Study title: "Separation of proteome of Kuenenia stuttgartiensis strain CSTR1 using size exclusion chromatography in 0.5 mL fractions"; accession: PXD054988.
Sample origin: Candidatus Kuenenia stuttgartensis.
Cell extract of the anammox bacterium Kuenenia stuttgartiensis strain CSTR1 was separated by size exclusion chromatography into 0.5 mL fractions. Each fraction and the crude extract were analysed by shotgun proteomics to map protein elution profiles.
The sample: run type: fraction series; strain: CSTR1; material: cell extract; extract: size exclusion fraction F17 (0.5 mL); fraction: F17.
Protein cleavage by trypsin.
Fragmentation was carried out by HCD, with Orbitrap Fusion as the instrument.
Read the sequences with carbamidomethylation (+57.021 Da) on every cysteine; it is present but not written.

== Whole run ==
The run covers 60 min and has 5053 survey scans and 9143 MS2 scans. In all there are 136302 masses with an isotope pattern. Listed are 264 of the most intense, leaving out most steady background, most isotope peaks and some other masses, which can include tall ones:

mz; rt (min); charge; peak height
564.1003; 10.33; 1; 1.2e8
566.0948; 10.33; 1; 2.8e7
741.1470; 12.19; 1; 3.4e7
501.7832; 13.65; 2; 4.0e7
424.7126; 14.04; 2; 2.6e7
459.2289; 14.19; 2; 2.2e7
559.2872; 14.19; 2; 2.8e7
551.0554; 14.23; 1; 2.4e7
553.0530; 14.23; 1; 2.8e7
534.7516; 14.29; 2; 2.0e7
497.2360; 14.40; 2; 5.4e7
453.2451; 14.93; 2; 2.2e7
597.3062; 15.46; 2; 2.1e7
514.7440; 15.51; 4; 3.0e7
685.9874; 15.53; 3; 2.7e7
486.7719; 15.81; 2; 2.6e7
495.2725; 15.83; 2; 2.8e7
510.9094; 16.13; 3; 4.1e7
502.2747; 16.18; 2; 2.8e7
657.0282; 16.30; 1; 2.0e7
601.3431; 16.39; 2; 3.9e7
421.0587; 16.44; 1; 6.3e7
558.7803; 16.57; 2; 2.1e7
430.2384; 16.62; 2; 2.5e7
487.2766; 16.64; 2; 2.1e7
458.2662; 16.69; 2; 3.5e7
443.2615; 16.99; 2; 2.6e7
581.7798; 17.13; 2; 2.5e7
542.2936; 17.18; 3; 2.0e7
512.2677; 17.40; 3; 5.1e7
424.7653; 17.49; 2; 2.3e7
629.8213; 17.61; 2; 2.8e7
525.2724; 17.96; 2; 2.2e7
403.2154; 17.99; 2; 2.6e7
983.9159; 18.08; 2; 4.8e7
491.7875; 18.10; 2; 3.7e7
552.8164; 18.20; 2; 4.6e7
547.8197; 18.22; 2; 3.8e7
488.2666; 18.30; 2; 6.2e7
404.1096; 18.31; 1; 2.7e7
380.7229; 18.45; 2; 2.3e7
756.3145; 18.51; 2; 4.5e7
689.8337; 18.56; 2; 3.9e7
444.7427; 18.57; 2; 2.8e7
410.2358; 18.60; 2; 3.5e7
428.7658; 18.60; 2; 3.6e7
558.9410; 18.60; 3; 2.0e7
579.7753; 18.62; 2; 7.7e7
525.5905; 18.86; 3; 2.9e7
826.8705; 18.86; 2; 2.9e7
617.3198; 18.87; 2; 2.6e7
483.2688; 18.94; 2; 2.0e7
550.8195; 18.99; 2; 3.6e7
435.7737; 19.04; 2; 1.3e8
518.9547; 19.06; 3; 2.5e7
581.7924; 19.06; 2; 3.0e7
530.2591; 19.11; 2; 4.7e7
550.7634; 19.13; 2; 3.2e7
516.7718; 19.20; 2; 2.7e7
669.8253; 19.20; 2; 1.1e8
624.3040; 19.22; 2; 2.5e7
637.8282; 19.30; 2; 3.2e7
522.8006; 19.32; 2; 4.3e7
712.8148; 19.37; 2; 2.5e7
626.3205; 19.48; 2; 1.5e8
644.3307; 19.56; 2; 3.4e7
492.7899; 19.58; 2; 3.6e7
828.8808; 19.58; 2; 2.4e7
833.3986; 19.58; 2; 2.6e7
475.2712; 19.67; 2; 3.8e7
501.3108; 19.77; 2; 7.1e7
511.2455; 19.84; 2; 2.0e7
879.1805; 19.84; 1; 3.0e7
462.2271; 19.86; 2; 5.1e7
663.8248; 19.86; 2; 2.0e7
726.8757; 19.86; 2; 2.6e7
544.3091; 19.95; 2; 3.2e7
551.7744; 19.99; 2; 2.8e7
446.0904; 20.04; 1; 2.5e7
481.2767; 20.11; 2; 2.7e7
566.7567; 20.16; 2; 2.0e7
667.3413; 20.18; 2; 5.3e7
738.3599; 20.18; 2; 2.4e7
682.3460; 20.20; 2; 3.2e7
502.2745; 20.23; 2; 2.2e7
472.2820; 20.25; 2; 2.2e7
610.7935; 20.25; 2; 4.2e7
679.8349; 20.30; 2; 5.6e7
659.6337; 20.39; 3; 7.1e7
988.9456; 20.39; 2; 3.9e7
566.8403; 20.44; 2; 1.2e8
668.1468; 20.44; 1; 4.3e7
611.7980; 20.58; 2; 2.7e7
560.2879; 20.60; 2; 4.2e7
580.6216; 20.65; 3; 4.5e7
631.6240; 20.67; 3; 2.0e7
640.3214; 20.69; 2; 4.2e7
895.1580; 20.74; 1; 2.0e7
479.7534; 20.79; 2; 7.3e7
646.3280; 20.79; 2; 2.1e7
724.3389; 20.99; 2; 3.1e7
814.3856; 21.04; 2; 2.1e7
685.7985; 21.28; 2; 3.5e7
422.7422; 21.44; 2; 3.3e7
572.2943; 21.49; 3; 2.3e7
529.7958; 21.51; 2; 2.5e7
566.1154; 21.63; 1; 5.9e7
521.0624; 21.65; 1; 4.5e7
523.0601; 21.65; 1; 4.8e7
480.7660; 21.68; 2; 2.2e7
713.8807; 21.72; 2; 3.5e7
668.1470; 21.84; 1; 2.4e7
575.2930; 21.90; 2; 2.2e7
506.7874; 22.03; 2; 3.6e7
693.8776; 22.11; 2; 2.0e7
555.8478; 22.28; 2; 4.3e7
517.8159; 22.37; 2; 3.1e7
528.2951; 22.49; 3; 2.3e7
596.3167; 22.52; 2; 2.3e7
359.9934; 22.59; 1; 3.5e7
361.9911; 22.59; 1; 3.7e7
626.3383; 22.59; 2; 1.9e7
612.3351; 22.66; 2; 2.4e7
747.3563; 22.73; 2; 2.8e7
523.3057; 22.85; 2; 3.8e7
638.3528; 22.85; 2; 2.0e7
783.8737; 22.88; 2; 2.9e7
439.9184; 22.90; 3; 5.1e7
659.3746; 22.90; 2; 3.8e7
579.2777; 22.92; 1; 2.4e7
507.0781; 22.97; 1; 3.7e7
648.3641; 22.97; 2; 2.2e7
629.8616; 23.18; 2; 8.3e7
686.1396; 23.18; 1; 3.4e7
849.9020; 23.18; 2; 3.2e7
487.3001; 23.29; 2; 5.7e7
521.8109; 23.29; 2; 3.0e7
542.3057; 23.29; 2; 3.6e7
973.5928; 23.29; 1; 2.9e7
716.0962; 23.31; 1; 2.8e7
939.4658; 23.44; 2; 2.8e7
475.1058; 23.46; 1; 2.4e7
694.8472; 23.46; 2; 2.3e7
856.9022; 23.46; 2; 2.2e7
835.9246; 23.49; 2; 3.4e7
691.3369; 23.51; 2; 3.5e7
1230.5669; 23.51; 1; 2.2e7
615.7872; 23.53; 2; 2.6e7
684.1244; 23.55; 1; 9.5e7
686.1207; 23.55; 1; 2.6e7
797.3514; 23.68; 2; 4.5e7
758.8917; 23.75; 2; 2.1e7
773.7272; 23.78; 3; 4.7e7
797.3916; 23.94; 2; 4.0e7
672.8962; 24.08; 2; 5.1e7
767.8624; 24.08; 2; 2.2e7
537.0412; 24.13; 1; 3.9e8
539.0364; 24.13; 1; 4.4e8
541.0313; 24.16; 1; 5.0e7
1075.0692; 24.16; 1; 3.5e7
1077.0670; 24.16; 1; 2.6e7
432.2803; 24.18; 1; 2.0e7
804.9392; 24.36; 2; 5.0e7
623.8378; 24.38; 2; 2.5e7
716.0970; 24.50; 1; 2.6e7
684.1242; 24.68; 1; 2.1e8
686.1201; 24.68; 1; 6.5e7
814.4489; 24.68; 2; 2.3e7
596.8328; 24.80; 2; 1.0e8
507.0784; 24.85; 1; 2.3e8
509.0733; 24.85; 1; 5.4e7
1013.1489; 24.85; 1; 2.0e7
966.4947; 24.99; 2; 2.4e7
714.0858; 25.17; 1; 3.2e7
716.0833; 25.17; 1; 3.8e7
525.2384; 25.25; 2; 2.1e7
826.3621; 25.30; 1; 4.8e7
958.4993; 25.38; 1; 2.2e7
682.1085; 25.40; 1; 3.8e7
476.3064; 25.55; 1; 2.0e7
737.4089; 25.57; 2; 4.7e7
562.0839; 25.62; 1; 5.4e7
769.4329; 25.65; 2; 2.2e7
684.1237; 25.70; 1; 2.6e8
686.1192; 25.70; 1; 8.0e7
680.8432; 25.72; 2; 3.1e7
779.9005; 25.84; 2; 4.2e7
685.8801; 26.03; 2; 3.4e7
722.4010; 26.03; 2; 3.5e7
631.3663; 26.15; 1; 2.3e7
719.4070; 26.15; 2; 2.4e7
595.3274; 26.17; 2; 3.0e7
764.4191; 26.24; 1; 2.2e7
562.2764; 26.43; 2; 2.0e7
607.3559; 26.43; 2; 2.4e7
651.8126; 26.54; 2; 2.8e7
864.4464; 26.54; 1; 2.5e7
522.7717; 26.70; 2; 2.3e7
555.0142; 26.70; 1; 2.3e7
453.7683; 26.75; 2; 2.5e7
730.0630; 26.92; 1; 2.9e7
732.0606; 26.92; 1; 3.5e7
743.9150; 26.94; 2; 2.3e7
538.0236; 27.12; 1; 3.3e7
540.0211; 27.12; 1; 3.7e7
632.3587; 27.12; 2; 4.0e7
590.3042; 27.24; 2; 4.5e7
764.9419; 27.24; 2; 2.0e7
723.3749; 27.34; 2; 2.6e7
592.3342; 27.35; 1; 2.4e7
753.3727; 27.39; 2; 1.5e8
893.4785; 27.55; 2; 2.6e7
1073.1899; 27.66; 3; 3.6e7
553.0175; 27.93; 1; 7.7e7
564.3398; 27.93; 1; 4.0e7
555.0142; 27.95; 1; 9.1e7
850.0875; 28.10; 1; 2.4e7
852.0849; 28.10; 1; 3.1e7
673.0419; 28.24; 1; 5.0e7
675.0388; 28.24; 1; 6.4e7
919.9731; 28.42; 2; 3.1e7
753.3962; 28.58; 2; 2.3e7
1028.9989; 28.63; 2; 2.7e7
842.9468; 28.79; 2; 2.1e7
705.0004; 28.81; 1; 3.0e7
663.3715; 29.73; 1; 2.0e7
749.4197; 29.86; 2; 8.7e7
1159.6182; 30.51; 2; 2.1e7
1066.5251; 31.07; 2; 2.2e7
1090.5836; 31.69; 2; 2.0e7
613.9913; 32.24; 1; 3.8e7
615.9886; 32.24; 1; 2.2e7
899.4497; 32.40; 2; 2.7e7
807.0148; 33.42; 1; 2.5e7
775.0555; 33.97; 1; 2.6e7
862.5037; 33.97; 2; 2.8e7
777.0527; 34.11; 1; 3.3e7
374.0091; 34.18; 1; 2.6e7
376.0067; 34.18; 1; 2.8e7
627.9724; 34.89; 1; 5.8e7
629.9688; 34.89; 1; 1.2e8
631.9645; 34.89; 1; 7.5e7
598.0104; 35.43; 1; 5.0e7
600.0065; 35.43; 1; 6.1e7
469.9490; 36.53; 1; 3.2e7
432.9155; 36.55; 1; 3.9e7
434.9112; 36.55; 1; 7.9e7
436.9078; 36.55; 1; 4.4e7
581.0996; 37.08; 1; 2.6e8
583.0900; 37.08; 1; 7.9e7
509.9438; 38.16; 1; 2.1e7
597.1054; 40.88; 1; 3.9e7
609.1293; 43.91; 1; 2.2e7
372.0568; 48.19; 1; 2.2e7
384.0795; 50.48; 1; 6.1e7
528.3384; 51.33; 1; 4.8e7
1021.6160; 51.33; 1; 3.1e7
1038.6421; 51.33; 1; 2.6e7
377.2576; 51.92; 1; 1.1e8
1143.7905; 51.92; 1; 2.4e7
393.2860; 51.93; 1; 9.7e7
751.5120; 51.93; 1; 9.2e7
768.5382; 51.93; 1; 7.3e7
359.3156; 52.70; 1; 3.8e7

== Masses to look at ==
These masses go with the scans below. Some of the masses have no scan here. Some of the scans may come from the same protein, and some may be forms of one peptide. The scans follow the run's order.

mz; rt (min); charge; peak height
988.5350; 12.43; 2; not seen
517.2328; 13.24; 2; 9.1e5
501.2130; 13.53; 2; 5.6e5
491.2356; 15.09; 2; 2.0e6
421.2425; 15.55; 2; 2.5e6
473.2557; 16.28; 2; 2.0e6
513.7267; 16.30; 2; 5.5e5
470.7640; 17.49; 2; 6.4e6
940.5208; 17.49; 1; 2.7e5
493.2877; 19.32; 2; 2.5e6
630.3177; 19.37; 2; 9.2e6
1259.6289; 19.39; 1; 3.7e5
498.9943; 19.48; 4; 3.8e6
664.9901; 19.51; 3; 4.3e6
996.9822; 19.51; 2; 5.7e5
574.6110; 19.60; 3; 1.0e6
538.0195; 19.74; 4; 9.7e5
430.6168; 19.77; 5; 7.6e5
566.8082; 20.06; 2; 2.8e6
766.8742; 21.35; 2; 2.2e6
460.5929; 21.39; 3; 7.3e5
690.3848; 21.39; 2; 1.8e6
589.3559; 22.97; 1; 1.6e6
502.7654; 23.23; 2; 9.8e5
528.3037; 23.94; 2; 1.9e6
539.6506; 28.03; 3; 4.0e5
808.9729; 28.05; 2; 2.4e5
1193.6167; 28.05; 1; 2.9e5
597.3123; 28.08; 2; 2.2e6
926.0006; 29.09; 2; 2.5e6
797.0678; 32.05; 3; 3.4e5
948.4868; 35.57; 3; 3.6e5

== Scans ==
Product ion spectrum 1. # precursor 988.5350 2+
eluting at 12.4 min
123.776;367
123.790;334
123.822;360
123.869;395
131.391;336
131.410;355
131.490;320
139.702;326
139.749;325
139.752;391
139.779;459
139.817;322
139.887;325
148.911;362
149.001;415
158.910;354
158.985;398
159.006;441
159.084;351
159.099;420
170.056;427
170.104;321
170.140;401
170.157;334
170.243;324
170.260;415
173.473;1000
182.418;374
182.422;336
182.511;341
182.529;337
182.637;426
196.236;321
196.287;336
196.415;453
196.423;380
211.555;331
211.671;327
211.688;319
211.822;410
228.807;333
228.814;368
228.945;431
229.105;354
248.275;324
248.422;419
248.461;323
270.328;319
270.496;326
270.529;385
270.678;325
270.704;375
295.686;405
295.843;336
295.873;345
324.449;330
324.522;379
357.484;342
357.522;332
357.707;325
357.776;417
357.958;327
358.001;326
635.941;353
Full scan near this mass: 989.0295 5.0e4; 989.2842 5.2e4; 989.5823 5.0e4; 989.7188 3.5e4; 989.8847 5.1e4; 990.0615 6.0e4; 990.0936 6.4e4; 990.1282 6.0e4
Interpreted peaks: no ion series assigned
Leading candidate: no reliable match

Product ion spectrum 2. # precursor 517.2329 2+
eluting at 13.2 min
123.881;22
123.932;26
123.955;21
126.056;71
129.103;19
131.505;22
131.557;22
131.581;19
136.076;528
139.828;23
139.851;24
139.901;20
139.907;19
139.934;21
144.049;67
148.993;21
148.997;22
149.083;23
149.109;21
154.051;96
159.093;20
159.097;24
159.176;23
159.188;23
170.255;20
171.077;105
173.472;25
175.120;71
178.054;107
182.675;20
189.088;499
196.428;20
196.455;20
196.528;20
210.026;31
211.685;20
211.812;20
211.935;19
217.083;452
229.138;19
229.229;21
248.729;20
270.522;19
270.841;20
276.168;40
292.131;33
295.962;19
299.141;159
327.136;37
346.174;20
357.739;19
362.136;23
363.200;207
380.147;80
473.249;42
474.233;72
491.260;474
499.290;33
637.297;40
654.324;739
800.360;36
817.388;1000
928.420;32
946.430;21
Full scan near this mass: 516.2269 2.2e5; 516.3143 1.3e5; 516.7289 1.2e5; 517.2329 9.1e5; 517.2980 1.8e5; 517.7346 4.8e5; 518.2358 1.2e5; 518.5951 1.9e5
Interpreted peaks: 175.120 y1 +R, 276.168 y2 +T, 363.200 y3 +S, 491.260 y4 +Q, 654.324 y5 +Y, 817.388 y6 +Y, 946.430 y7 +E, 217.083 b2 +SE, 380.147 b3 +Y, 346.174 y3-NH3, 473.249 y4-H2O, 474.233 y4-NH3, 637.297 y5-NH3, 800.360 y6-NH3, 928.420 y7-H2O, 362.136 b3-H2O, 189.088 a2, 292.131 int. YQ, 299.141 int. YY-CO, 327.136 int. YY, 136.076 imm. Y
Leading candidate: SEYYQSTR, very high
Source protein: Sulfate adenylyltransferase (sat, Q1Q354, Kuenenia stuttgartiensis)

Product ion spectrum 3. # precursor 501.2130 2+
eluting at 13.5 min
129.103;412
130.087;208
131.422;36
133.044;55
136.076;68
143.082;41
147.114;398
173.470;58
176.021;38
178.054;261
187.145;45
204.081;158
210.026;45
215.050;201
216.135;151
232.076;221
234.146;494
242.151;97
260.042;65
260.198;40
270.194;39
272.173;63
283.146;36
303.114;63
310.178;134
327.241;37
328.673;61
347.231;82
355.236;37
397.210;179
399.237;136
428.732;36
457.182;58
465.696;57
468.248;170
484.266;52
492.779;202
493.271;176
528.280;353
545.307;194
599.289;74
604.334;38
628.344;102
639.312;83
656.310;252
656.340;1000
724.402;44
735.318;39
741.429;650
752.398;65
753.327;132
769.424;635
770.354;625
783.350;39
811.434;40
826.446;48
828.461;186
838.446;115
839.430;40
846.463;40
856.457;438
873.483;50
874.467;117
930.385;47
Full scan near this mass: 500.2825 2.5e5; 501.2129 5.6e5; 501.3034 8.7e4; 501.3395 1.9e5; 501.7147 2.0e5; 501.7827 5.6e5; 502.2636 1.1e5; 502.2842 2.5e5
Interpreted peaks: 147.114 y1 +K, 310.178 y2 +Y, 397.210 y3 +S, 468.248 y4 +A, 599.289 y5 +M, 656.310 y6 +G, 770.354 y7 +N, 930.385 y8 +C, 465.696 y8^2+, 232.076 b2 +AC, 129.103 y1-H2O, 130.087 y1-NH3, 753.327 y7-NH3, 457.182 y8-NH3^2+, 204.081 a2, 303.114 int. NGM, 133.044 imm. C(cam), 136.076 imm. Y
Leading candidate: ACNGMASYK, very high
Source protein: Sulfate adenylyltransferase (sat, Q1Q354, Kuenenia stuttgartiensis)
Another precursor seems to contribute: RIEEQLSK [z=2] - 234.146 y2, 270.194 b2, 347.231 y3, 399.237 b3, 528.280 b4, 604.334 y5, 656.340 b5, 769.424 b6, 846.463 y7, 856.457 b7

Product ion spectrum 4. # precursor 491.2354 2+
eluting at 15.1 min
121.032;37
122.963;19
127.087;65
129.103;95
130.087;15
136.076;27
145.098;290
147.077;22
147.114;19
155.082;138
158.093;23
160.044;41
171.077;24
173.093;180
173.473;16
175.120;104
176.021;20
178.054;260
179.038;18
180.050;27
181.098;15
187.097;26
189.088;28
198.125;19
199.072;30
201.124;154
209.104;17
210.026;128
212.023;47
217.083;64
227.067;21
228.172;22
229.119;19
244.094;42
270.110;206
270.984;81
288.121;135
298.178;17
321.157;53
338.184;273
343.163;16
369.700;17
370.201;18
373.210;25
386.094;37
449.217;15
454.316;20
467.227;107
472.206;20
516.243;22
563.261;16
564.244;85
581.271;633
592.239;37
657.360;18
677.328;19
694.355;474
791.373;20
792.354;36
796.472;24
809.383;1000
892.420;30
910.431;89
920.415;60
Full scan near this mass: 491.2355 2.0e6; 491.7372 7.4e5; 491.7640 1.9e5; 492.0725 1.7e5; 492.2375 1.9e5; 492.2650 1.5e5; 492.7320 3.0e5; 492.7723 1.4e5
Interpreted peaks: 175.120 y1 +R, 338.184 y2 +Y, 467.227 y3 +E, 581.271 y4 +N, 694.355 y5 +I, 809.383 y6 +D, 910.431 y7 +T, 173.093 b2 +AT, 288.121 b3 +D, 158.093 y1-NH3, 321.157 y2-NH3, 449.217 y3-H2O, 563.261 y4-H2O, 564.244 y4-NH3, 677.328 y5-NH3, 791.373 y6-H2O, 792.354 y6-NH3, 892.420 y7-H2O, 155.082 b2-H2O, 270.110 b3-H2O, 145.098 a2, 189.088 int. TD-CO, 199.072 int. TD-H2O, 201.124 int. DI-CO, 217.083 int. TD, 229.119 int. DI, 244.094 int. NE, 343.163 int. DIN, 472.206 int. DINE, 136.076 imm. Y
Leading candidate: ATDINEYR, very high
Source protein: Putative sorbitol dehydrogenase (gutB, Q1Q2R9, Kuenenia stuttgartiensis)

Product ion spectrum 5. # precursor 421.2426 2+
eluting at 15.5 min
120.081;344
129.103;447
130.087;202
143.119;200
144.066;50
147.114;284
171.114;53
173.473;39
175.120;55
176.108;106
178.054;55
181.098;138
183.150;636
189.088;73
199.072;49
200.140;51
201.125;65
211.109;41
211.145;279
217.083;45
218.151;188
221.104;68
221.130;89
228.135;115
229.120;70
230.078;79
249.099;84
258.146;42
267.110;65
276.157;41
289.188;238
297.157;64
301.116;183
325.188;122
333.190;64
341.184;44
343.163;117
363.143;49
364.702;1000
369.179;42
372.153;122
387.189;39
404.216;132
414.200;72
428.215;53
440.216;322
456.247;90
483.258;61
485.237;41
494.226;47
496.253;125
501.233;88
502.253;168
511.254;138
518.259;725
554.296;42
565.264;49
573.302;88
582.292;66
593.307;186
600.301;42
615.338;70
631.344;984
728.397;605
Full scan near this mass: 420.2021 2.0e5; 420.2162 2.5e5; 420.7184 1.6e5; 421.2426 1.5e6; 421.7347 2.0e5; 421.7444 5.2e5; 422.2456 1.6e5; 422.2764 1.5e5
Interpreted peaks: 147.114 y1 +K, 218.151 y2 +A, 289.188 y3 +A, 404.216 y4 +D, 518.259 y5 +N, 631.344 y6 +L, 728.397 y7 +P, 364.702 y7^2+, 211.145 b2 +LP, 129.103 y1-H2O, 130.087 y1-NH3, 200.140 y2-H2O, 201.125 y2-NH3, 387.189 y4-NH3, 501.233 y5-NH3, 183.150 a2, 228.135 int. LN, 230.078 int. ND, 301.116 int. NDA, 325.188 int. PLN, 343.163 int. LND, 372.153 int. NDAA, 414.200 int. LNDA, 440.216 int. PLND, 511.254 int. PLNDA, 582.292 int. PLNDAA
Leading candidate: LPLNDAAK, very high
Source protein: Putative sorbitol dehydrogenase (gutB, Q1Q2R9, Kuenenia stuttgartiensis)

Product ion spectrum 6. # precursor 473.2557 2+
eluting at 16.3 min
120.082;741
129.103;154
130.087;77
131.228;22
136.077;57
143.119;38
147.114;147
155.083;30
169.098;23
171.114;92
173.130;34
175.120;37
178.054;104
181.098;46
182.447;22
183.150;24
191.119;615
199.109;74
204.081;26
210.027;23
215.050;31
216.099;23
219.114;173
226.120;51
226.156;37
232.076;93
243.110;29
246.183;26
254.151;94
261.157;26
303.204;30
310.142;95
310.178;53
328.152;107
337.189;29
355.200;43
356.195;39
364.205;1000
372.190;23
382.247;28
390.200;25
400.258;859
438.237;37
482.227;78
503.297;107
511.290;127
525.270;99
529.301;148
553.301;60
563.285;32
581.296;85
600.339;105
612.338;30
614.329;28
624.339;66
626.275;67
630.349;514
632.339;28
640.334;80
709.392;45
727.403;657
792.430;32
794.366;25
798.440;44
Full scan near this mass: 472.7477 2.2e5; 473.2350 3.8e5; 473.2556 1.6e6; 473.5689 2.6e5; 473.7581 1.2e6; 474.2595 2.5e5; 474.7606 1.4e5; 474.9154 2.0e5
Interpreted peaks: 147.114 y1 +K, 246.183 y2 +V, 303.204 y3 +G, 400.258 y4 +P, 529.301 y5 +E, 630.349 y6 +T, 727.403 y7 +P, 364.205 y7^2+, 798.440 y8 +A, 219.114 b2 +FA, 129.103 y1-H2O, 130.087 y1-NH3, 382.247 y4-H2O, 511.290 y5-H2O, 612.338 y6-H2O, 709.392 y7-H2O, 355.200 y7-H2O^2+, 191.119 a2, 155.083 int. PG, 169.098 int. AP, 171.114 int. PT-CO, 181.098 int. PT-H2O, 199.109 int. PT, 254.151 int. PGV, 310.142 int. PTE-H2O, 328.152 int. PTE, 482.227 int. PTEPG, 581.296 int. PTEPGV, 120.082 imm. F
Leading candidate: FAPTEPGVK, very high
Source protein: Putative sorbitol dehydrogenase (gutB, Q1Q2R9, Kuenenia stuttgartiensis)

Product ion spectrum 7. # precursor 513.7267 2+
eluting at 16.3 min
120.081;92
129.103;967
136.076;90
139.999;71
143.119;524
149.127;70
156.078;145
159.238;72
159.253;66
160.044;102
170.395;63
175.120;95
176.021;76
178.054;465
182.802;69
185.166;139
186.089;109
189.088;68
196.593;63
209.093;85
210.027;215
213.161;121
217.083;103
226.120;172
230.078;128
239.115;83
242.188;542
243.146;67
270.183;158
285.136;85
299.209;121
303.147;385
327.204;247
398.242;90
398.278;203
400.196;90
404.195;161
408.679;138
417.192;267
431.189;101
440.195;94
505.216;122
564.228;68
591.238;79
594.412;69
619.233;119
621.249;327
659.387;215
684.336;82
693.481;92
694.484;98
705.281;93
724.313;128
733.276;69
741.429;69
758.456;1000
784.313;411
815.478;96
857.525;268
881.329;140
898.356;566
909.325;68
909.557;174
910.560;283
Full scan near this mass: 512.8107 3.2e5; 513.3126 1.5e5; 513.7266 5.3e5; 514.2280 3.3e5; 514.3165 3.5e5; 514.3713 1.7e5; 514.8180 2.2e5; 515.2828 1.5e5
Interpreted peaks: 303.147 y2 +HF, 404.195 y3 +T, 564.228 y4 +C, 621.249 y5 +G, 784.313 y6 +Y, 898.356 y7 +N, 243.146 b2 +KN, 724.313 b6, 431.189 b7^2+ +H, 285.136 y2-H2O, 881.329 y7-NH3, 226.120 b2-NH3, 505.216 precursor-NH3^2+, 120.081 imm. F, 136.076 imm. Y
Leading candidate: KNYGCTHF, very high
Source protein: Sulfate adenylyltransferase (sat, Q1Q354, Kuenenia stuttgartiensis)

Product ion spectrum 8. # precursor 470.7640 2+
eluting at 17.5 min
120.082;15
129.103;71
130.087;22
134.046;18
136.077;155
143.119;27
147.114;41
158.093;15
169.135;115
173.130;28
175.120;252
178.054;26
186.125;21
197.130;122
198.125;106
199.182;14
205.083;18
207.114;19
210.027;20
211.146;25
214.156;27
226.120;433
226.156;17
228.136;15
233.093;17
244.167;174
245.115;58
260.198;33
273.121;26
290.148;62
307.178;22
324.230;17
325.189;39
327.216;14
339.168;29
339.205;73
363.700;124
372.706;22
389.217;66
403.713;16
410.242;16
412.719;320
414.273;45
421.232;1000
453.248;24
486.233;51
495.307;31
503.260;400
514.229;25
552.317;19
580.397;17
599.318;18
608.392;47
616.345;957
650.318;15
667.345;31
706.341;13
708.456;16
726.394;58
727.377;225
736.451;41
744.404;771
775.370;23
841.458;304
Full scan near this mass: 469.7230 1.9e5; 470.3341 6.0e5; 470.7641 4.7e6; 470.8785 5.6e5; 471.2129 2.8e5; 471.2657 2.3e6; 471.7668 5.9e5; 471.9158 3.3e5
Interpreted peaks: 175.120 y1 +R, 290.148 y2 +D, 389.217 y3 +V, 503.260 y4 +N, 616.345 y5 +I, 744.404 y6 +Q, 372.706 y6^2+, 841.458 y7 +P, 421.232 y7^2+, 197.130 b2 +VP, 325.189 b3 +Q, 552.317 b5 +IN, 158.093 y1-NH3, 273.121 y2-NH3, 486.233 y4-NH3, 599.318 y5-NH3, 726.394 y6-H2O, 727.377 y6-NH3, 363.700 y6-H2O^2+, 412.719 y7-NH3^2+, 307.178 b3-H2O, 169.135 a2, 198.125 int. PQ-CO, 226.120 int. PQ, 228.136 int. IN, 339.205 int. PQI, 453.248 int. PQIN, 667.345 int. PQINVD
Leading candidate: VPQINVDR, very high
Source protein: Putative sorbitol dehydrogenase (gutB, Q1Q2R9, Kuenenia stuttgartiensis)

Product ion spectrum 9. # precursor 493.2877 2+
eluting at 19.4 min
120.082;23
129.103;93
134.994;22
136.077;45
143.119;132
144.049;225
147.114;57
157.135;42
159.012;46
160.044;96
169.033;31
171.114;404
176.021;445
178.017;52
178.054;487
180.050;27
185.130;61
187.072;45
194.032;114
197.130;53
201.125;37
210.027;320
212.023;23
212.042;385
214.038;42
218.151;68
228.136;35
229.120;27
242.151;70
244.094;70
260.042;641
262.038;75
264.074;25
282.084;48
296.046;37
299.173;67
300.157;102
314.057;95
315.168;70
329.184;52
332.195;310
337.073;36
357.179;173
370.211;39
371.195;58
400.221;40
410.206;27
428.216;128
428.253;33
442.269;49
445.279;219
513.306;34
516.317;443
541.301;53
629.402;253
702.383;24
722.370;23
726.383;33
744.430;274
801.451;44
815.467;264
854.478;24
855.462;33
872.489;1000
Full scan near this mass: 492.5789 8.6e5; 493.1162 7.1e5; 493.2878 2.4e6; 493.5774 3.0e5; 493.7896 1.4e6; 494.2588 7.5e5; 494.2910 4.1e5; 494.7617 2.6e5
Interpreted peaks: 147.114 y1 +K, 218.151 y2 +A, 332.195 y3 +N, 445.279 y4 +I, 516.317 y5 +A, 629.402 y6 +I, 744.430 y7 +D, 815.467 y8 +A, 872.489 y9 +G, 171.114 b2 +IG, 242.151 b3 +A, 357.179 b4 +D, 541.301 b6 +IA, 129.103 y1-H2O, 201.125 y2-NH3, 315.168 y3-NH3, 428.253 y4-NH3, 854.478 y9-H2O, 855.462 y9-NH3, 143.119 a2, 329.184 a4, 513.306 a6, 157.135 int. IA-CO, 185.130 int. IA, 187.072 int. AD, 228.136 int. IN, 229.120 int. DI, 244.094 int. GAD, 299.173 int. AIN, 300.157 int. ADI, 370.211 int. AINA, 371.195 int. ADIA
Leading candidate: IGADIAINAK, very high
Source protein: Putative sorbitol dehydrogenase (gutB, Q1Q2R9, Kuenenia stuttgartiensis)

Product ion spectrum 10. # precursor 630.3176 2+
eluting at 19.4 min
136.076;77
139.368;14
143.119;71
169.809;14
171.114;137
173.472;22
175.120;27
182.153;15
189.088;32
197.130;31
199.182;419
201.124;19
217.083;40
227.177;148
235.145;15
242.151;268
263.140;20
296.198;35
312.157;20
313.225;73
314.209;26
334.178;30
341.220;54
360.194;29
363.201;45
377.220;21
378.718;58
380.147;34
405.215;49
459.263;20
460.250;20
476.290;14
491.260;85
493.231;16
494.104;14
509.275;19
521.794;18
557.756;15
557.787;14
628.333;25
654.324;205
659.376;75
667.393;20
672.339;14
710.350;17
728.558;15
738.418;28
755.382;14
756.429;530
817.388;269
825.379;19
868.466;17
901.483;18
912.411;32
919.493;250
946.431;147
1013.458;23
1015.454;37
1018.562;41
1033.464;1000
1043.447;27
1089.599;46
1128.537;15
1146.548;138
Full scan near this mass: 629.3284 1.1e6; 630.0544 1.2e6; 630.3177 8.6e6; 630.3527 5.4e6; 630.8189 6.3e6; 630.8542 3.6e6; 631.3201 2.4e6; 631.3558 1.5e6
Compared with scan 2, the neutral mass is about 226.17 Da heavier. The peaks in common include that scan's y1, y3, y4, y5, y6 and y7.
Interpreted peaks: 175.120 y1 +R, 363.201 y3 +ST, 491.260 y4 +Q, 654.324 y5 +Y, 817.388 y6 +Y, 946.431 y7 +E, 1033.464 y8 +S, 1146.548 y9 +L, 227.177 b2 +IL, 314.209 b3 +S, 1015.454 y8-H2O, 1128.537 y9-H2O, 296.198 b3-H2O, 199.182 a2, 189.088 int. ST, 201.124 int. LS, 217.083 int. SE, 380.147 int. SEY, 493.231 int. LSEY, 136.076 imm. Y
Leading candidate: ILSEYYQSTR, very high
Source protein: Sulfate adenylyltransferase (sat, Q1Q354, Kuenenia stuttgartiensis)
Another precursor seems to contribute: VAAVYPPNSITK [z=2] - 171.114 b2, 242.151 b3, 341.220 b4, 659.376 y6, 756.429 y7, 919.493 y8, 1018.562 y9, 1089.599 y10

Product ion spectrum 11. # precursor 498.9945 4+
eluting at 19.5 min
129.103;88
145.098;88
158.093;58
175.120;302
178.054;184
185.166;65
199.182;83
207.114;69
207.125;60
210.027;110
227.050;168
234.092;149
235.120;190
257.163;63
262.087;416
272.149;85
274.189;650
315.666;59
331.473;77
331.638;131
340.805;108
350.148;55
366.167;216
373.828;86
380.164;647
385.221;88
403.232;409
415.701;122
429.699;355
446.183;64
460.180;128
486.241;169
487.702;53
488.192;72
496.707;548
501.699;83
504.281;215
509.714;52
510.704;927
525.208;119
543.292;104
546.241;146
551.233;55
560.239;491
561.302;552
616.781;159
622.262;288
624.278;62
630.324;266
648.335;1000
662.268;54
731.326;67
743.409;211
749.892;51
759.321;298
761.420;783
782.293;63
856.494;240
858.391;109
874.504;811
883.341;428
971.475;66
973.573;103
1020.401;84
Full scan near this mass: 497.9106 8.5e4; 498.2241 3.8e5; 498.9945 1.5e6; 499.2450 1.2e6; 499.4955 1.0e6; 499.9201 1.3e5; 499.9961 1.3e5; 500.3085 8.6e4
Interpreted peaks: 175.120 y1 +R, 274.189 y2 +V, 403.232 y3 +E, 504.281 y4 +T, 561.302 y5 +G, 648.335 y6 +S, 761.420 y7 +L, 874.504 y8 +I, 973.573 y9 +V, 262.087 b2 +TC, 883.341 b8, 1020.401 b9 +H, 510.704 b9^2+, 340.805 b9^3+, 560.239 b10^2+ +V, 373.828 b10^3+, 616.781 b11^2+ +I, 158.093 y1-NH3, 257.163 y2-NH3, 385.221 y3-H2O, 543.292 y5-H2O, 272.149 y5-H2O^2+, 630.324 y6-H2O, 315.666 y6-H2O^2+, 743.409 y7-H2O, 856.494 y8-H2O, 501.699 b9-H2O^2+, 551.233 b10-H2O^2+, 234.092 a2, 207.125 int. PH-CO, 235.120 int. PH, 350.148 int. PHD, 622.262 int. PHDSAN
Leading candidate: TCPHDSANHVILSGTEVR, very high
Source protein: Sulfate adenylyltransferase (sat, Q1Q354, Kuenenia stuttgartiensis)

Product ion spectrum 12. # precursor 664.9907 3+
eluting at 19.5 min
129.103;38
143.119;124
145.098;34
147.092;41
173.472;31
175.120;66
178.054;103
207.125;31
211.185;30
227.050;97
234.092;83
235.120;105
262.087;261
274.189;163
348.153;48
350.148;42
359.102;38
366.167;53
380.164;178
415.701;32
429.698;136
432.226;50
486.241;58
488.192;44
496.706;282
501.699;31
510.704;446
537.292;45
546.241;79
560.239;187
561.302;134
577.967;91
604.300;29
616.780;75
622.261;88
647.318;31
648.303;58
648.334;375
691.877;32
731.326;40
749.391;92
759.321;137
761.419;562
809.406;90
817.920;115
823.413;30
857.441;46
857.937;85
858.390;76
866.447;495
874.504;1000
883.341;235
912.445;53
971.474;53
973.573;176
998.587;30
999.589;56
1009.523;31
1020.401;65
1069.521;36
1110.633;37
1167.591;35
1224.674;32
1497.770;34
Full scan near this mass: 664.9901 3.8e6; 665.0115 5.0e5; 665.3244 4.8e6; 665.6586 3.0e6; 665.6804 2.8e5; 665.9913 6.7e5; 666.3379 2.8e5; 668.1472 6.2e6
The same neutral mass as scan 11, at another charge and at about the same time. Shared peaks include that scan's b11^2+, y1, y2, y5, y6, y7, y8 and y9.
Interpreted peaks: 175.120 y1 +R, 274.189 y2 +V, 561.302 y5 +GTE, 648.334 y6 +S, 761.419 y7 +L, 874.504 y8 +I, 973.573 y9 +V, 1110.633 y10 +H, 1224.674 y11 +N, 691.877 y13^2+ +SA, 1497.770 y14 +D, 749.391 y14^2+, 817.920 y15^2+ +H, 866.447 y16^2+ +P, 577.967 y16^3+, 262.087 b2 +TC, 883.341 b8, 1020.401 b9 +H, 510.704 b9^2+, 560.239 b10^2+ +V, 616.780 b11^2+ +I, 809.406 y15-NH3^2+, 857.441 y16-H2O^2+, 857.937 y16-NH3^2+, 501.699 b9-H2O^2+, 234.092 a2, 207.125 int. PH-CO, 235.120 int. PH, 350.148 int. PHD, 622.261 int. PHDSAN
Leading candidate: TCPHDSANHVILSGTEVR, very high
Source protein: Sulfate adenylyltransferase (sat, Q1Q354, Kuenenia stuttgartiensis)

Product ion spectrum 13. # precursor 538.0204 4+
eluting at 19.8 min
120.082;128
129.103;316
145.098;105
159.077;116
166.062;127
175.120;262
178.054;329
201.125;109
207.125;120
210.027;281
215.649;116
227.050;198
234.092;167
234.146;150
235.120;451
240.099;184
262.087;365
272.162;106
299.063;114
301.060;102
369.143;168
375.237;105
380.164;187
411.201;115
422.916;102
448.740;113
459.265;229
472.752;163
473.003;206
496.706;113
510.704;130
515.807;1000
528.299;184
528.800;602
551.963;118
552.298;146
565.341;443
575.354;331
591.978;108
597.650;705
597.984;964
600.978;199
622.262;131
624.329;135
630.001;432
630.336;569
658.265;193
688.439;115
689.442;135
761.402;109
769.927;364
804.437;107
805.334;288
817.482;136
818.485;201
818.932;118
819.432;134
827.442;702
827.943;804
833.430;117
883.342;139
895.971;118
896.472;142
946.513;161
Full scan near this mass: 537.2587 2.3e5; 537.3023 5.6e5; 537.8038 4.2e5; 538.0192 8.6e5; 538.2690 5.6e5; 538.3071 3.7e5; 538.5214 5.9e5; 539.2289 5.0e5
Against scan 12, the neutral mass is about 156.10 Da heavier. Shared peaks include that scan's b2, b8, b9^2+ and y1. Moved by the same mass, divided by the ion's charge: that scan's y6 to 804.437 (y7 here), y13^2+ to 769.927 (y14^2+ here), y14^2+ to 827.442 (y15^2+ here), y15^2+ to 895.971 (y16^2+ here), y16^3+ to 630.001 (y17^3+ here).
Interpreted peaks: 175.120 y1 +R, 215.649 y3^2+ +VR, 804.437 y7, 459.265 y8^2+ +L, 515.807 y9^2+ +I, 565.341 y10^2+ +V, 422.916 y11^3+ +H, 769.927 y14^2+ +SAN, 827.442 y15^2+ +D, 551.963 y15^3+, 895.971 y16^2+ +H, 597.650 y16^3+, 630.001 y17^3+ +P, 472.752 y17^4+, 262.087 b2 +TC, 883.342 b8, 510.704 b9^2+ +H, 818.932 y15-NH3^2+, 234.092 a2, 622.262 int. PHDSAN, 473.003 y17^4+ iso1, 552.298 y15^3+ iso1, 597.984 y16^3+ iso1, 630.336 y17^3+ iso1, 819.432 y15-NH3^2+ iso1, 827.943 y15^2+ iso1, 896.472 y16^2+ iso1
Leading candidate: TCPHDSANHVILSGTEVRR, very high
Source protein: Sulfate adenylyltransferase (sat, Q1Q354, Kuenenia stuttgartiensis)

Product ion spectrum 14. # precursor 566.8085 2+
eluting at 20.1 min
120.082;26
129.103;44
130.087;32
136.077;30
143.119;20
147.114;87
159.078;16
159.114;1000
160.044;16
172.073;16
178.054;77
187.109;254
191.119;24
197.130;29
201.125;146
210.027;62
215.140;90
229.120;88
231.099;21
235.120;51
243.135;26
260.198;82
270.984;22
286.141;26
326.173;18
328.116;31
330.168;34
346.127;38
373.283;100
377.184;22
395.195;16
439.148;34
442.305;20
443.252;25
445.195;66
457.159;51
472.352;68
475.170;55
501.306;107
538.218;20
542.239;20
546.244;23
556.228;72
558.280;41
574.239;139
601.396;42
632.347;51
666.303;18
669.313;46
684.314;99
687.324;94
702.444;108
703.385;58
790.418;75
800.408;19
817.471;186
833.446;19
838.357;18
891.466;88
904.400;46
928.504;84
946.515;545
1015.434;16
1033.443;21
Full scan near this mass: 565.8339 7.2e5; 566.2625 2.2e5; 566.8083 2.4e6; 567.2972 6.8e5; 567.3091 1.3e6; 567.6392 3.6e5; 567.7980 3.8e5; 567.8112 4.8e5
Interpreted peaks: 147.114 y1 +K, 260.198 y2 +I, 373.283 y3 +I, 472.352 y4 +V, 601.396 y5 +E, 702.444 y6 +T, 817.471 y7 +D, 946.515 y8 +E, 187.109 b2 +SV, 129.103 y1-H2O, 130.087 y1-NH3, 928.504 y8-H2O, 159.114 a2, 201.125 int. VE-CO, 229.120 int. VE, 231.099 int. TE, 328.116 int. EDT-H2O, 330.168 int. TEV, 346.127 int. EDT, 443.252 int. TEVI, 445.195 int. VEDT, 475.170 int. EDTE
Leading candidate: SVEDTEVIIK, very high
Source protein: NAD(P)H dehydrogenase (quinone) (wrbA, Q1Q3M7, Kuenenia stuttgartiensis)

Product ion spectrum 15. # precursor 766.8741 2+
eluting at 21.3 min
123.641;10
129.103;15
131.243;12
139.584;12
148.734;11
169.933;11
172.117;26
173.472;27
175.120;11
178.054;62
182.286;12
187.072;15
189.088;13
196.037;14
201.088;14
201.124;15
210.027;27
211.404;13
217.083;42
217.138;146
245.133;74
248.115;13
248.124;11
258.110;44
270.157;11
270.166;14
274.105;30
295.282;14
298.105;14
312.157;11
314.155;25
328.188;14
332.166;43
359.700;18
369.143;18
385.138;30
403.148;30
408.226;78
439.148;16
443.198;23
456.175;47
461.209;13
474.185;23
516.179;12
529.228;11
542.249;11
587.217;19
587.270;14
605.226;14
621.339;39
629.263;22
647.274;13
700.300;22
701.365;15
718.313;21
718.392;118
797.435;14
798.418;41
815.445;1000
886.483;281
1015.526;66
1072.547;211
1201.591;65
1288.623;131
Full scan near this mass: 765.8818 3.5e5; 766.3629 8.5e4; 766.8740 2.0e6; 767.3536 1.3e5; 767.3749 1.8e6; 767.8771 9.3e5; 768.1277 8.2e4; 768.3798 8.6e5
Interpreted peaks: 175.120 y1 +R, 621.339 y5, 718.392 y6 +P, 815.445 y7 +P, 408.226 y7^2+, 886.483 y8 +A, 1015.526 y9 +E, 1072.547 y10 +G, 1201.591 y11 +E, 1288.623 y12 +S, 701.365 y13^2+ +L, 245.133 b2 +ML, 332.166 b3 +S, 461.209 b4 +E, 647.274 b6 +GE, 718.313 b7 +A, 797.435 y7-H2O, 798.418 y7-NH3, 314.155 b3-H2O, 443.198 b4-H2O, 629.263 b6-H2O, 700.300 b7-H2O, 217.138 a2, 187.072 int. EG, 189.088 int. SE-CO, 201.088 int. EA, 201.124 int. LS, 217.083 int. SE, 258.110 int. GEA, 274.105 int. SEG, 403.148 int. SEGE
Leading candidate: MLSEGEAPPPTFTR, very high
Source protein: Sulfate adenylyltransferase (sat, Q1Q354, Kuenenia stuttgartiensis)

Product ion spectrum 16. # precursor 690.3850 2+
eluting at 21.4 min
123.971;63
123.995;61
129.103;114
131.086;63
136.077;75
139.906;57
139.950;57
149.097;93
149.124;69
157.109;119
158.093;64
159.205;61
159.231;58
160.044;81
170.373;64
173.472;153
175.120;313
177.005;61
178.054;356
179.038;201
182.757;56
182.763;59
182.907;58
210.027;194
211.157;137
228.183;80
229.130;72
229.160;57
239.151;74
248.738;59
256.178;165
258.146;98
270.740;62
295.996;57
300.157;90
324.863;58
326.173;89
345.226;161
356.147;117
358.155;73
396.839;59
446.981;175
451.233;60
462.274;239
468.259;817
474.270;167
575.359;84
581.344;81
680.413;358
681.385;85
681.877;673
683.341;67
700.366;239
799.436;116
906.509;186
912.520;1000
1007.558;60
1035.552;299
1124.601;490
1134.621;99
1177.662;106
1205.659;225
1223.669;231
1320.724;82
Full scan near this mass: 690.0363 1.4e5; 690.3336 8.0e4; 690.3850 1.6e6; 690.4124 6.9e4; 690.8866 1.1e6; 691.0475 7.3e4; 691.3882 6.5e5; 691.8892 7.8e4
Interpreted peaks: 175.120 y1 +R, 345.226 y3 +VA, 474.270 y4 +E, 700.366 y6 +PE, 799.436 y7 +V, 912.520 y8 +L, 1124.601 y10 +PD, 1223.669 y11 +V, 256.178 b2 +RV, 468.259 b4 +PD, 581.344 b5 +L, 680.413 b6 +V, 906.509 b8 +PE, 1035.552 b9 +E, 1134.621 b10 +V, 1205.659 b11 +A, 157.109 y1-H2O, 158.093 y1-NH3, 229.130 y2-NH3, 683.341 y6-NH3, 239.151 b2-NH3, 451.233 b4-NH3, 228.183 a2, 1007.558 a9, 1177.662 a11, 681.385 precursor-H2O^2+, 681.877 precursor-NH3^2+, 300.157 int. EVA, 326.173 int. PDL, 356.147 int. PEE
Leading candidate: RVPDLVPEEVAR, very high
Source protein: NAD(P)H dehydrogenase (quinone) (wrbA, Q1Q3M7, Kuenenia stuttgartiensis)

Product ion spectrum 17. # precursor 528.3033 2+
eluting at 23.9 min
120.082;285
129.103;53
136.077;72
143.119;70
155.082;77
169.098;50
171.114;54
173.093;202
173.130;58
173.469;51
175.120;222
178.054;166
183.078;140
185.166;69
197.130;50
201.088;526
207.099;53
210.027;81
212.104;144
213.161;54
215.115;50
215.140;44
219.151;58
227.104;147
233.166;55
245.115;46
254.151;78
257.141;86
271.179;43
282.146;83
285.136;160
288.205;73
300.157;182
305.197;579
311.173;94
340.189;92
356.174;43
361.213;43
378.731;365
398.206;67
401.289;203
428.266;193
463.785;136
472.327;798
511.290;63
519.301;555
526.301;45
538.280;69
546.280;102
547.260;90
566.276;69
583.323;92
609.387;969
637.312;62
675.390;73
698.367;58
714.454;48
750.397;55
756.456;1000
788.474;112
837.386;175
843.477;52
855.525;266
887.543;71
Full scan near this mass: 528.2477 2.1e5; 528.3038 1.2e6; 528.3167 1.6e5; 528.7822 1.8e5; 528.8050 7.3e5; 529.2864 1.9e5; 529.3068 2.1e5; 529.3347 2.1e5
Interpreted peaks: 175.120 y1 +R, 288.205 y2 +L, 401.289 y3 +L, 472.327 y4 +A, 609.387 y5 +H, 305.197 y5^2+, 756.456 y6 +F, 378.731 y6^2+, 855.525 y7 +V, 428.266 y7^2+, 463.785 y8^2+ +A, 201.088 b2 +EA, 300.157 b3 +V, 271.179 y2-NH3, 183.078 b2-H2O, 282.146 b3-H2O, 566.276 b5-H2O, 637.312 b6-H2O, 750.397 b7-H2O, 173.093 a2, 519.301 precursor-H2O^2+, 143.119 int. AV-CO, 171.114 int. AV, 257.141 int. FH-CO, 285.136 int. FH, 356.174 int. FHA, 120.082 imm. F
Leading candidate: EAVFHALLR, very high
Source protein: Sulfate adenylyltransferase (sat, Q1Q354, Kuenenia stuttgartiensis)

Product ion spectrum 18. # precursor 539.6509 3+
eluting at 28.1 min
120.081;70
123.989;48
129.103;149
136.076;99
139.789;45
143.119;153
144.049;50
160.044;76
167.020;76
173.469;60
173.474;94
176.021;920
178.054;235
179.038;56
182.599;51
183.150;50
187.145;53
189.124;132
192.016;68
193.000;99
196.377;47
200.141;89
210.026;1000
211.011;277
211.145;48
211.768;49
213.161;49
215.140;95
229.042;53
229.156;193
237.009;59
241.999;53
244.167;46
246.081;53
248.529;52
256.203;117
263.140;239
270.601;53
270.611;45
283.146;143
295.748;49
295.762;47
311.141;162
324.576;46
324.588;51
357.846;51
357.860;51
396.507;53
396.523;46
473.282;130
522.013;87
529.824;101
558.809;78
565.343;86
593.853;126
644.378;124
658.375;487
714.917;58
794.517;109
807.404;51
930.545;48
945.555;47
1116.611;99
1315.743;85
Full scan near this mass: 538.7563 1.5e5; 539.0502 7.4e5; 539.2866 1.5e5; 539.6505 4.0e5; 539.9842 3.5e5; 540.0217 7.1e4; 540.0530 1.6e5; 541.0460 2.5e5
Interpreted peaks: 189.124 y2 +VA, 200.141 b2 +KA, 945.555 b9, 473.282 b9^2+, 529.824 b10^2+ +I, 565.343 b11^2+ +A, 593.853 b12^2+ +G, 1315.743 b13 +E, 658.375 b13^2+, 714.917 b14^2+ +I
Leading candidate: KAPLVLGHEIAGEIVA, high
Source protein: Putative sorbitol dehydrogenase (gutB, Q1Q2R9, Kuenenia stuttgartiensis)

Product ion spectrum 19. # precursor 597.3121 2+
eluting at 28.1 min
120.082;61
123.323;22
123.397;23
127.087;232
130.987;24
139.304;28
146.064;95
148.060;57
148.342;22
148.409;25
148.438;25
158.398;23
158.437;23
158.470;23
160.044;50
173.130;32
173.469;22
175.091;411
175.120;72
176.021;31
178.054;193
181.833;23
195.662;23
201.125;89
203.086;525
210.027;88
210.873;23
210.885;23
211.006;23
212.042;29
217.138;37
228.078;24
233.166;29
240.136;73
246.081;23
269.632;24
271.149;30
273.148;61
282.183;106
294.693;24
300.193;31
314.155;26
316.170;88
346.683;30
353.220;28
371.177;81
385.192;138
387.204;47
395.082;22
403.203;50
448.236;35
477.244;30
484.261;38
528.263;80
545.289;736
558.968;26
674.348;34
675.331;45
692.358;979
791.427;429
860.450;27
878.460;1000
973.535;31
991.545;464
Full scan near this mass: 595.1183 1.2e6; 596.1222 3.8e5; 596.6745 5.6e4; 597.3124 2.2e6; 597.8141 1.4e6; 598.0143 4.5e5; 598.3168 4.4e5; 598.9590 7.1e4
Interpreted peaks: 175.120 y1 +R, 448.236 y4 +AAM, 545.289 y5 +P, 273.148 y5^2+, 692.358 y6 +F, 346.683 y6^2+, 791.427 y7 +V, 878.460 y8 +S, 991.545 y9 +L, 203.086 b2 +AM, 316.170 b3 +L, 403.203 b4 +S, 528.263 y5-NH3, 675.331 y6-NH3, 860.450 y8-H2O, 973.535 y9-H2O, 385.192 b4-H2O, 484.261 b5-H2O, 175.091 a2, 173.130 int. LS-CO, 201.125 int. LS, 240.136 int. PAA, 282.183 int. LSV-H2O, 300.193 int. LSV, 371.177 int. PAAM, 387.204 int. FPAA, 120.082 imm. F
Leading candidate: AMLSVFPAAMR, very high
Source protein: Sulfate adenylyltransferase (sat, Q1Q354, Kuenenia stuttgartiensis)

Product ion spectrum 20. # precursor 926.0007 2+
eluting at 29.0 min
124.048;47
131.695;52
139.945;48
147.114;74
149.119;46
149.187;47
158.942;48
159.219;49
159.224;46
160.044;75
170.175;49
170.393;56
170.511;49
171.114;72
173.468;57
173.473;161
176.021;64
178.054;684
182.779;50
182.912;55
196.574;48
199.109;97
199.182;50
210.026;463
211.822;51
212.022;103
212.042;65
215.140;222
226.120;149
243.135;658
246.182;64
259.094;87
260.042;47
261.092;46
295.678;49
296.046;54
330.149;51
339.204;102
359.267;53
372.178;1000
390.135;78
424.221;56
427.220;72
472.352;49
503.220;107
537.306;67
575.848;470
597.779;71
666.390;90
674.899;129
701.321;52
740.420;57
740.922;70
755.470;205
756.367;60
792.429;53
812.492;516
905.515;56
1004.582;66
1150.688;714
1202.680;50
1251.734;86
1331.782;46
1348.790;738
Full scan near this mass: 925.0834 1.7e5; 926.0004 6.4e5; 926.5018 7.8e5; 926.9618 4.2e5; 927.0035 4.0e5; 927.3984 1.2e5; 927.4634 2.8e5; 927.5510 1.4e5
Interpreted peaks: 147.114 y1 +K, 246.182 y2 +V, 359.267 y3 +L, 472.352 y4 +L, 755.470 y7 +PGE, 812.492 y8 +G, 1150.688 y11 +PQI, 575.848 y11^2+, 1251.734 y12 +T, 1348.790 y13 +P, 674.899 y13^2+, 740.420 y14^2+ +M, 243.135 b2 +IE, 372.178 b3 +E, 503.220 b4 +M, 701.321 b6 +PT, 666.390 y13-NH3^2+, 215.140 a2, 171.114 int. IG, 199.109 int. PT, 226.120 int. PQ, 259.094 int. EE, 261.092 int. EM, 330.149 int. MPT, 339.204 int. PQI, 390.135 int. EEM, 424.221 int. PTPQ, 537.306 int. PTPQI, 740.922 y14^2+ iso1
Leading candidate: IEEMPTPQIGPGELLVK, very high
Source protein: Putative sorbitol dehydrogenase (gutB, Q1Q2R9, Kuenenia stuttgartiensis)

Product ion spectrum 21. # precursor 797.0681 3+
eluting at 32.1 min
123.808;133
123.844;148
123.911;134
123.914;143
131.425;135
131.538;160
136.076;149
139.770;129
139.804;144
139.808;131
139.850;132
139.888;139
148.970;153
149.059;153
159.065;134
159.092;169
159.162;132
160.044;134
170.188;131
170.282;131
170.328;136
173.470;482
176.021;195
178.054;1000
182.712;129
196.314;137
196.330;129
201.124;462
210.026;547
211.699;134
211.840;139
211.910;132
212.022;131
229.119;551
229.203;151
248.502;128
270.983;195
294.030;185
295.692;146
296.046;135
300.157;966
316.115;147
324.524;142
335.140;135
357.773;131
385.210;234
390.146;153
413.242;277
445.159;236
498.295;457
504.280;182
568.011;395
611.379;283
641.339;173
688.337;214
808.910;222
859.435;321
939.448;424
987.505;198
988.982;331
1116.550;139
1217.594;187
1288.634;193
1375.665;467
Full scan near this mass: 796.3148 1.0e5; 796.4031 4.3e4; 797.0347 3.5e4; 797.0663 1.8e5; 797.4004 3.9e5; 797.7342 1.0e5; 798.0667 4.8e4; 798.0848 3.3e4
Interpreted peaks: 504.280 y4, 641.339 y5 +H, 987.505 y8 +QAF, 1116.550 y9 +E, 1217.594 y10 +T, 1288.634 y11 +A, 1375.665 y12 +S, 688.337 y12^2+, 808.910 y15^2+ +GAI, 939.448 y17^2+ +CT, 988.982 y18^2+ +V, 229.119 b2 +DL, 300.157 b3 +A, 413.242 b4 +I, 201.124 a2, 390.146 int. CTGA
Leading candidate: DLAIVCTGAISATEQAFHSIER, very high
Source protein: Putative sorbitol dehydrogenase (gutB, Q1Q2R9, Kuenenia stuttgartiensis)

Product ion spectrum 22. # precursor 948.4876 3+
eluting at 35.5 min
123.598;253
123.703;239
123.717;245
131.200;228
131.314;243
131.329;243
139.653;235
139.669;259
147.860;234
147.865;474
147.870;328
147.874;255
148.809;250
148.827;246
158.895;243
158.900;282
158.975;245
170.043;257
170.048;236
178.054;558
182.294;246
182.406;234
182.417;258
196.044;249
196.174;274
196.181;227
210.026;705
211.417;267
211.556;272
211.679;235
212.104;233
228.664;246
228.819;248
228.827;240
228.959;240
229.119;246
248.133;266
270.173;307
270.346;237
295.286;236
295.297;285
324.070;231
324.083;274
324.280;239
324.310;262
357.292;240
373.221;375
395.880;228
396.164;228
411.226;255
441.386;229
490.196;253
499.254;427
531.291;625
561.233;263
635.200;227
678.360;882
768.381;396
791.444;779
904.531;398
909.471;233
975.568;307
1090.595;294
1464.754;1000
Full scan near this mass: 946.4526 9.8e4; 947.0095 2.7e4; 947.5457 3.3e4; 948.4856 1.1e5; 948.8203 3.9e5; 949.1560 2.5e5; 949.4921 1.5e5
Interpreted peaks: 373.221 y3 +PTR, 531.291 y5 +GT, 678.360 y6 +F, 791.444 y7 +I, 904.531 y8 +I, 975.568 y9 +A, 1090.595 y10 +D, 1464.754 y13 +PNY, 229.119 b2 +LD, 499.254 b5 +QAA, 909.471 b9, 411.226 int. PIAE, 490.196 int. PNYD, 561.233 int. PNYDA
Leading candidate: LDQAAPIAEVEELPNYDAIIFGTPTR, high
Source protein: NAD(P)H dehydrogenase (quinone) (wrbA, Q1Q3M7, Kuenenia stuttgartiensis)

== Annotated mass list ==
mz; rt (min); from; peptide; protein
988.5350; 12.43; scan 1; unlabelled; -
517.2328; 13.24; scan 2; SEYYQSTR; sat
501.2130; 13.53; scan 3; ACNGMASYK; sat
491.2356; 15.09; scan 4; ATDINEYR; gutB
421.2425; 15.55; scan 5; LPLNDAAK; gutB
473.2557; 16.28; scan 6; FAPTEPGVK; gutB
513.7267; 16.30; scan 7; KNYGCTHF; sat
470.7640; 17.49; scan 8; VPQINVDR; gutB
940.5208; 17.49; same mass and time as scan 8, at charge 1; VPQINVDR; gutB
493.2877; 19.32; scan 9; IGADIAINAK; gutB
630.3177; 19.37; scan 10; ILSEYYQSTR; sat
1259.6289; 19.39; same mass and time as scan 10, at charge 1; ILSEYYQSTR; sat
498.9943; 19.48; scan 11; TCPHDSANHVILSGTEVR; sat
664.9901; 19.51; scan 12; TCPHDSANHVILSGTEVR; sat
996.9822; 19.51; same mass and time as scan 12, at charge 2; TCPHDSANHVILSGTEVR; sat
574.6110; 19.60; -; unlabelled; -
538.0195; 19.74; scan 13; TCPHDSANHVILSGTEVRR; sat
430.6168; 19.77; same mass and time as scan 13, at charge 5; TCPHDSANHVILSGTEVRR; sat
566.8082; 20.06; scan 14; SVEDTEVIIK; wrbA
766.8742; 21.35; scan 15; MLSEGEAPPPTFTR; sat
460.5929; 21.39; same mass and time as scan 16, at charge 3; RVPDLVPEEVAR; wrbA
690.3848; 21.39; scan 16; RVPDLVPEEVAR; wrbA
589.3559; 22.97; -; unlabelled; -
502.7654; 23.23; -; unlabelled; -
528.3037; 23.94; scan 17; EAVFHALLR; sat
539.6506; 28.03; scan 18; KAPLVLGHEIAGEIVA; gutB
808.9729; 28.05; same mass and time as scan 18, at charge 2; KAPLVLGHEIAGEIVA; gutB
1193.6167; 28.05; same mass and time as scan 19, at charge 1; AMLSVFPAAMR; sat
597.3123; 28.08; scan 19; AMLSVFPAAMR; sat
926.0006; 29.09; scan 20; IEEMPTPQIGPGELLVK; gutB
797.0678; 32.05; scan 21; DLAIVCTGAISATEQAFHSIER; gutB
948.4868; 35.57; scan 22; LDQAAPIAEVEELPNYDAIIFGTPTR; wrbA

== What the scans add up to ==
- Scans 2, 3, 7, 10, 11, 12, 13, 15, 17 and 19: 9 peptides of Sulfate adenylyltransferase (sat, Q1Q354, Kuenenia stuttgartiensis). These scans cover residues 256-266, 272-288, 333-374 and 380-389 of its 389 residues.
- Scans 4, 5, 6, 8, 9, 18, 20 and 21: 8 peptides of Putative sorbitol dehydrogenase (gutB, Q1Q2R9, Kuenenia stuttgartiensis). These scans cover residues 14-30, 49-64, 119-126, 190-197, 204-213, 230-251, 258-266 and 314-321 of its 339 residues.
- Scans 14, 16 and 22: 3 peptides of NAD(P)H dehydrogenase (quinone) (wrbA, Q1Q3M7, Kuenenia stuttgartiensis). These scans cover residues 28-49 and 55-80 of its 200 residues.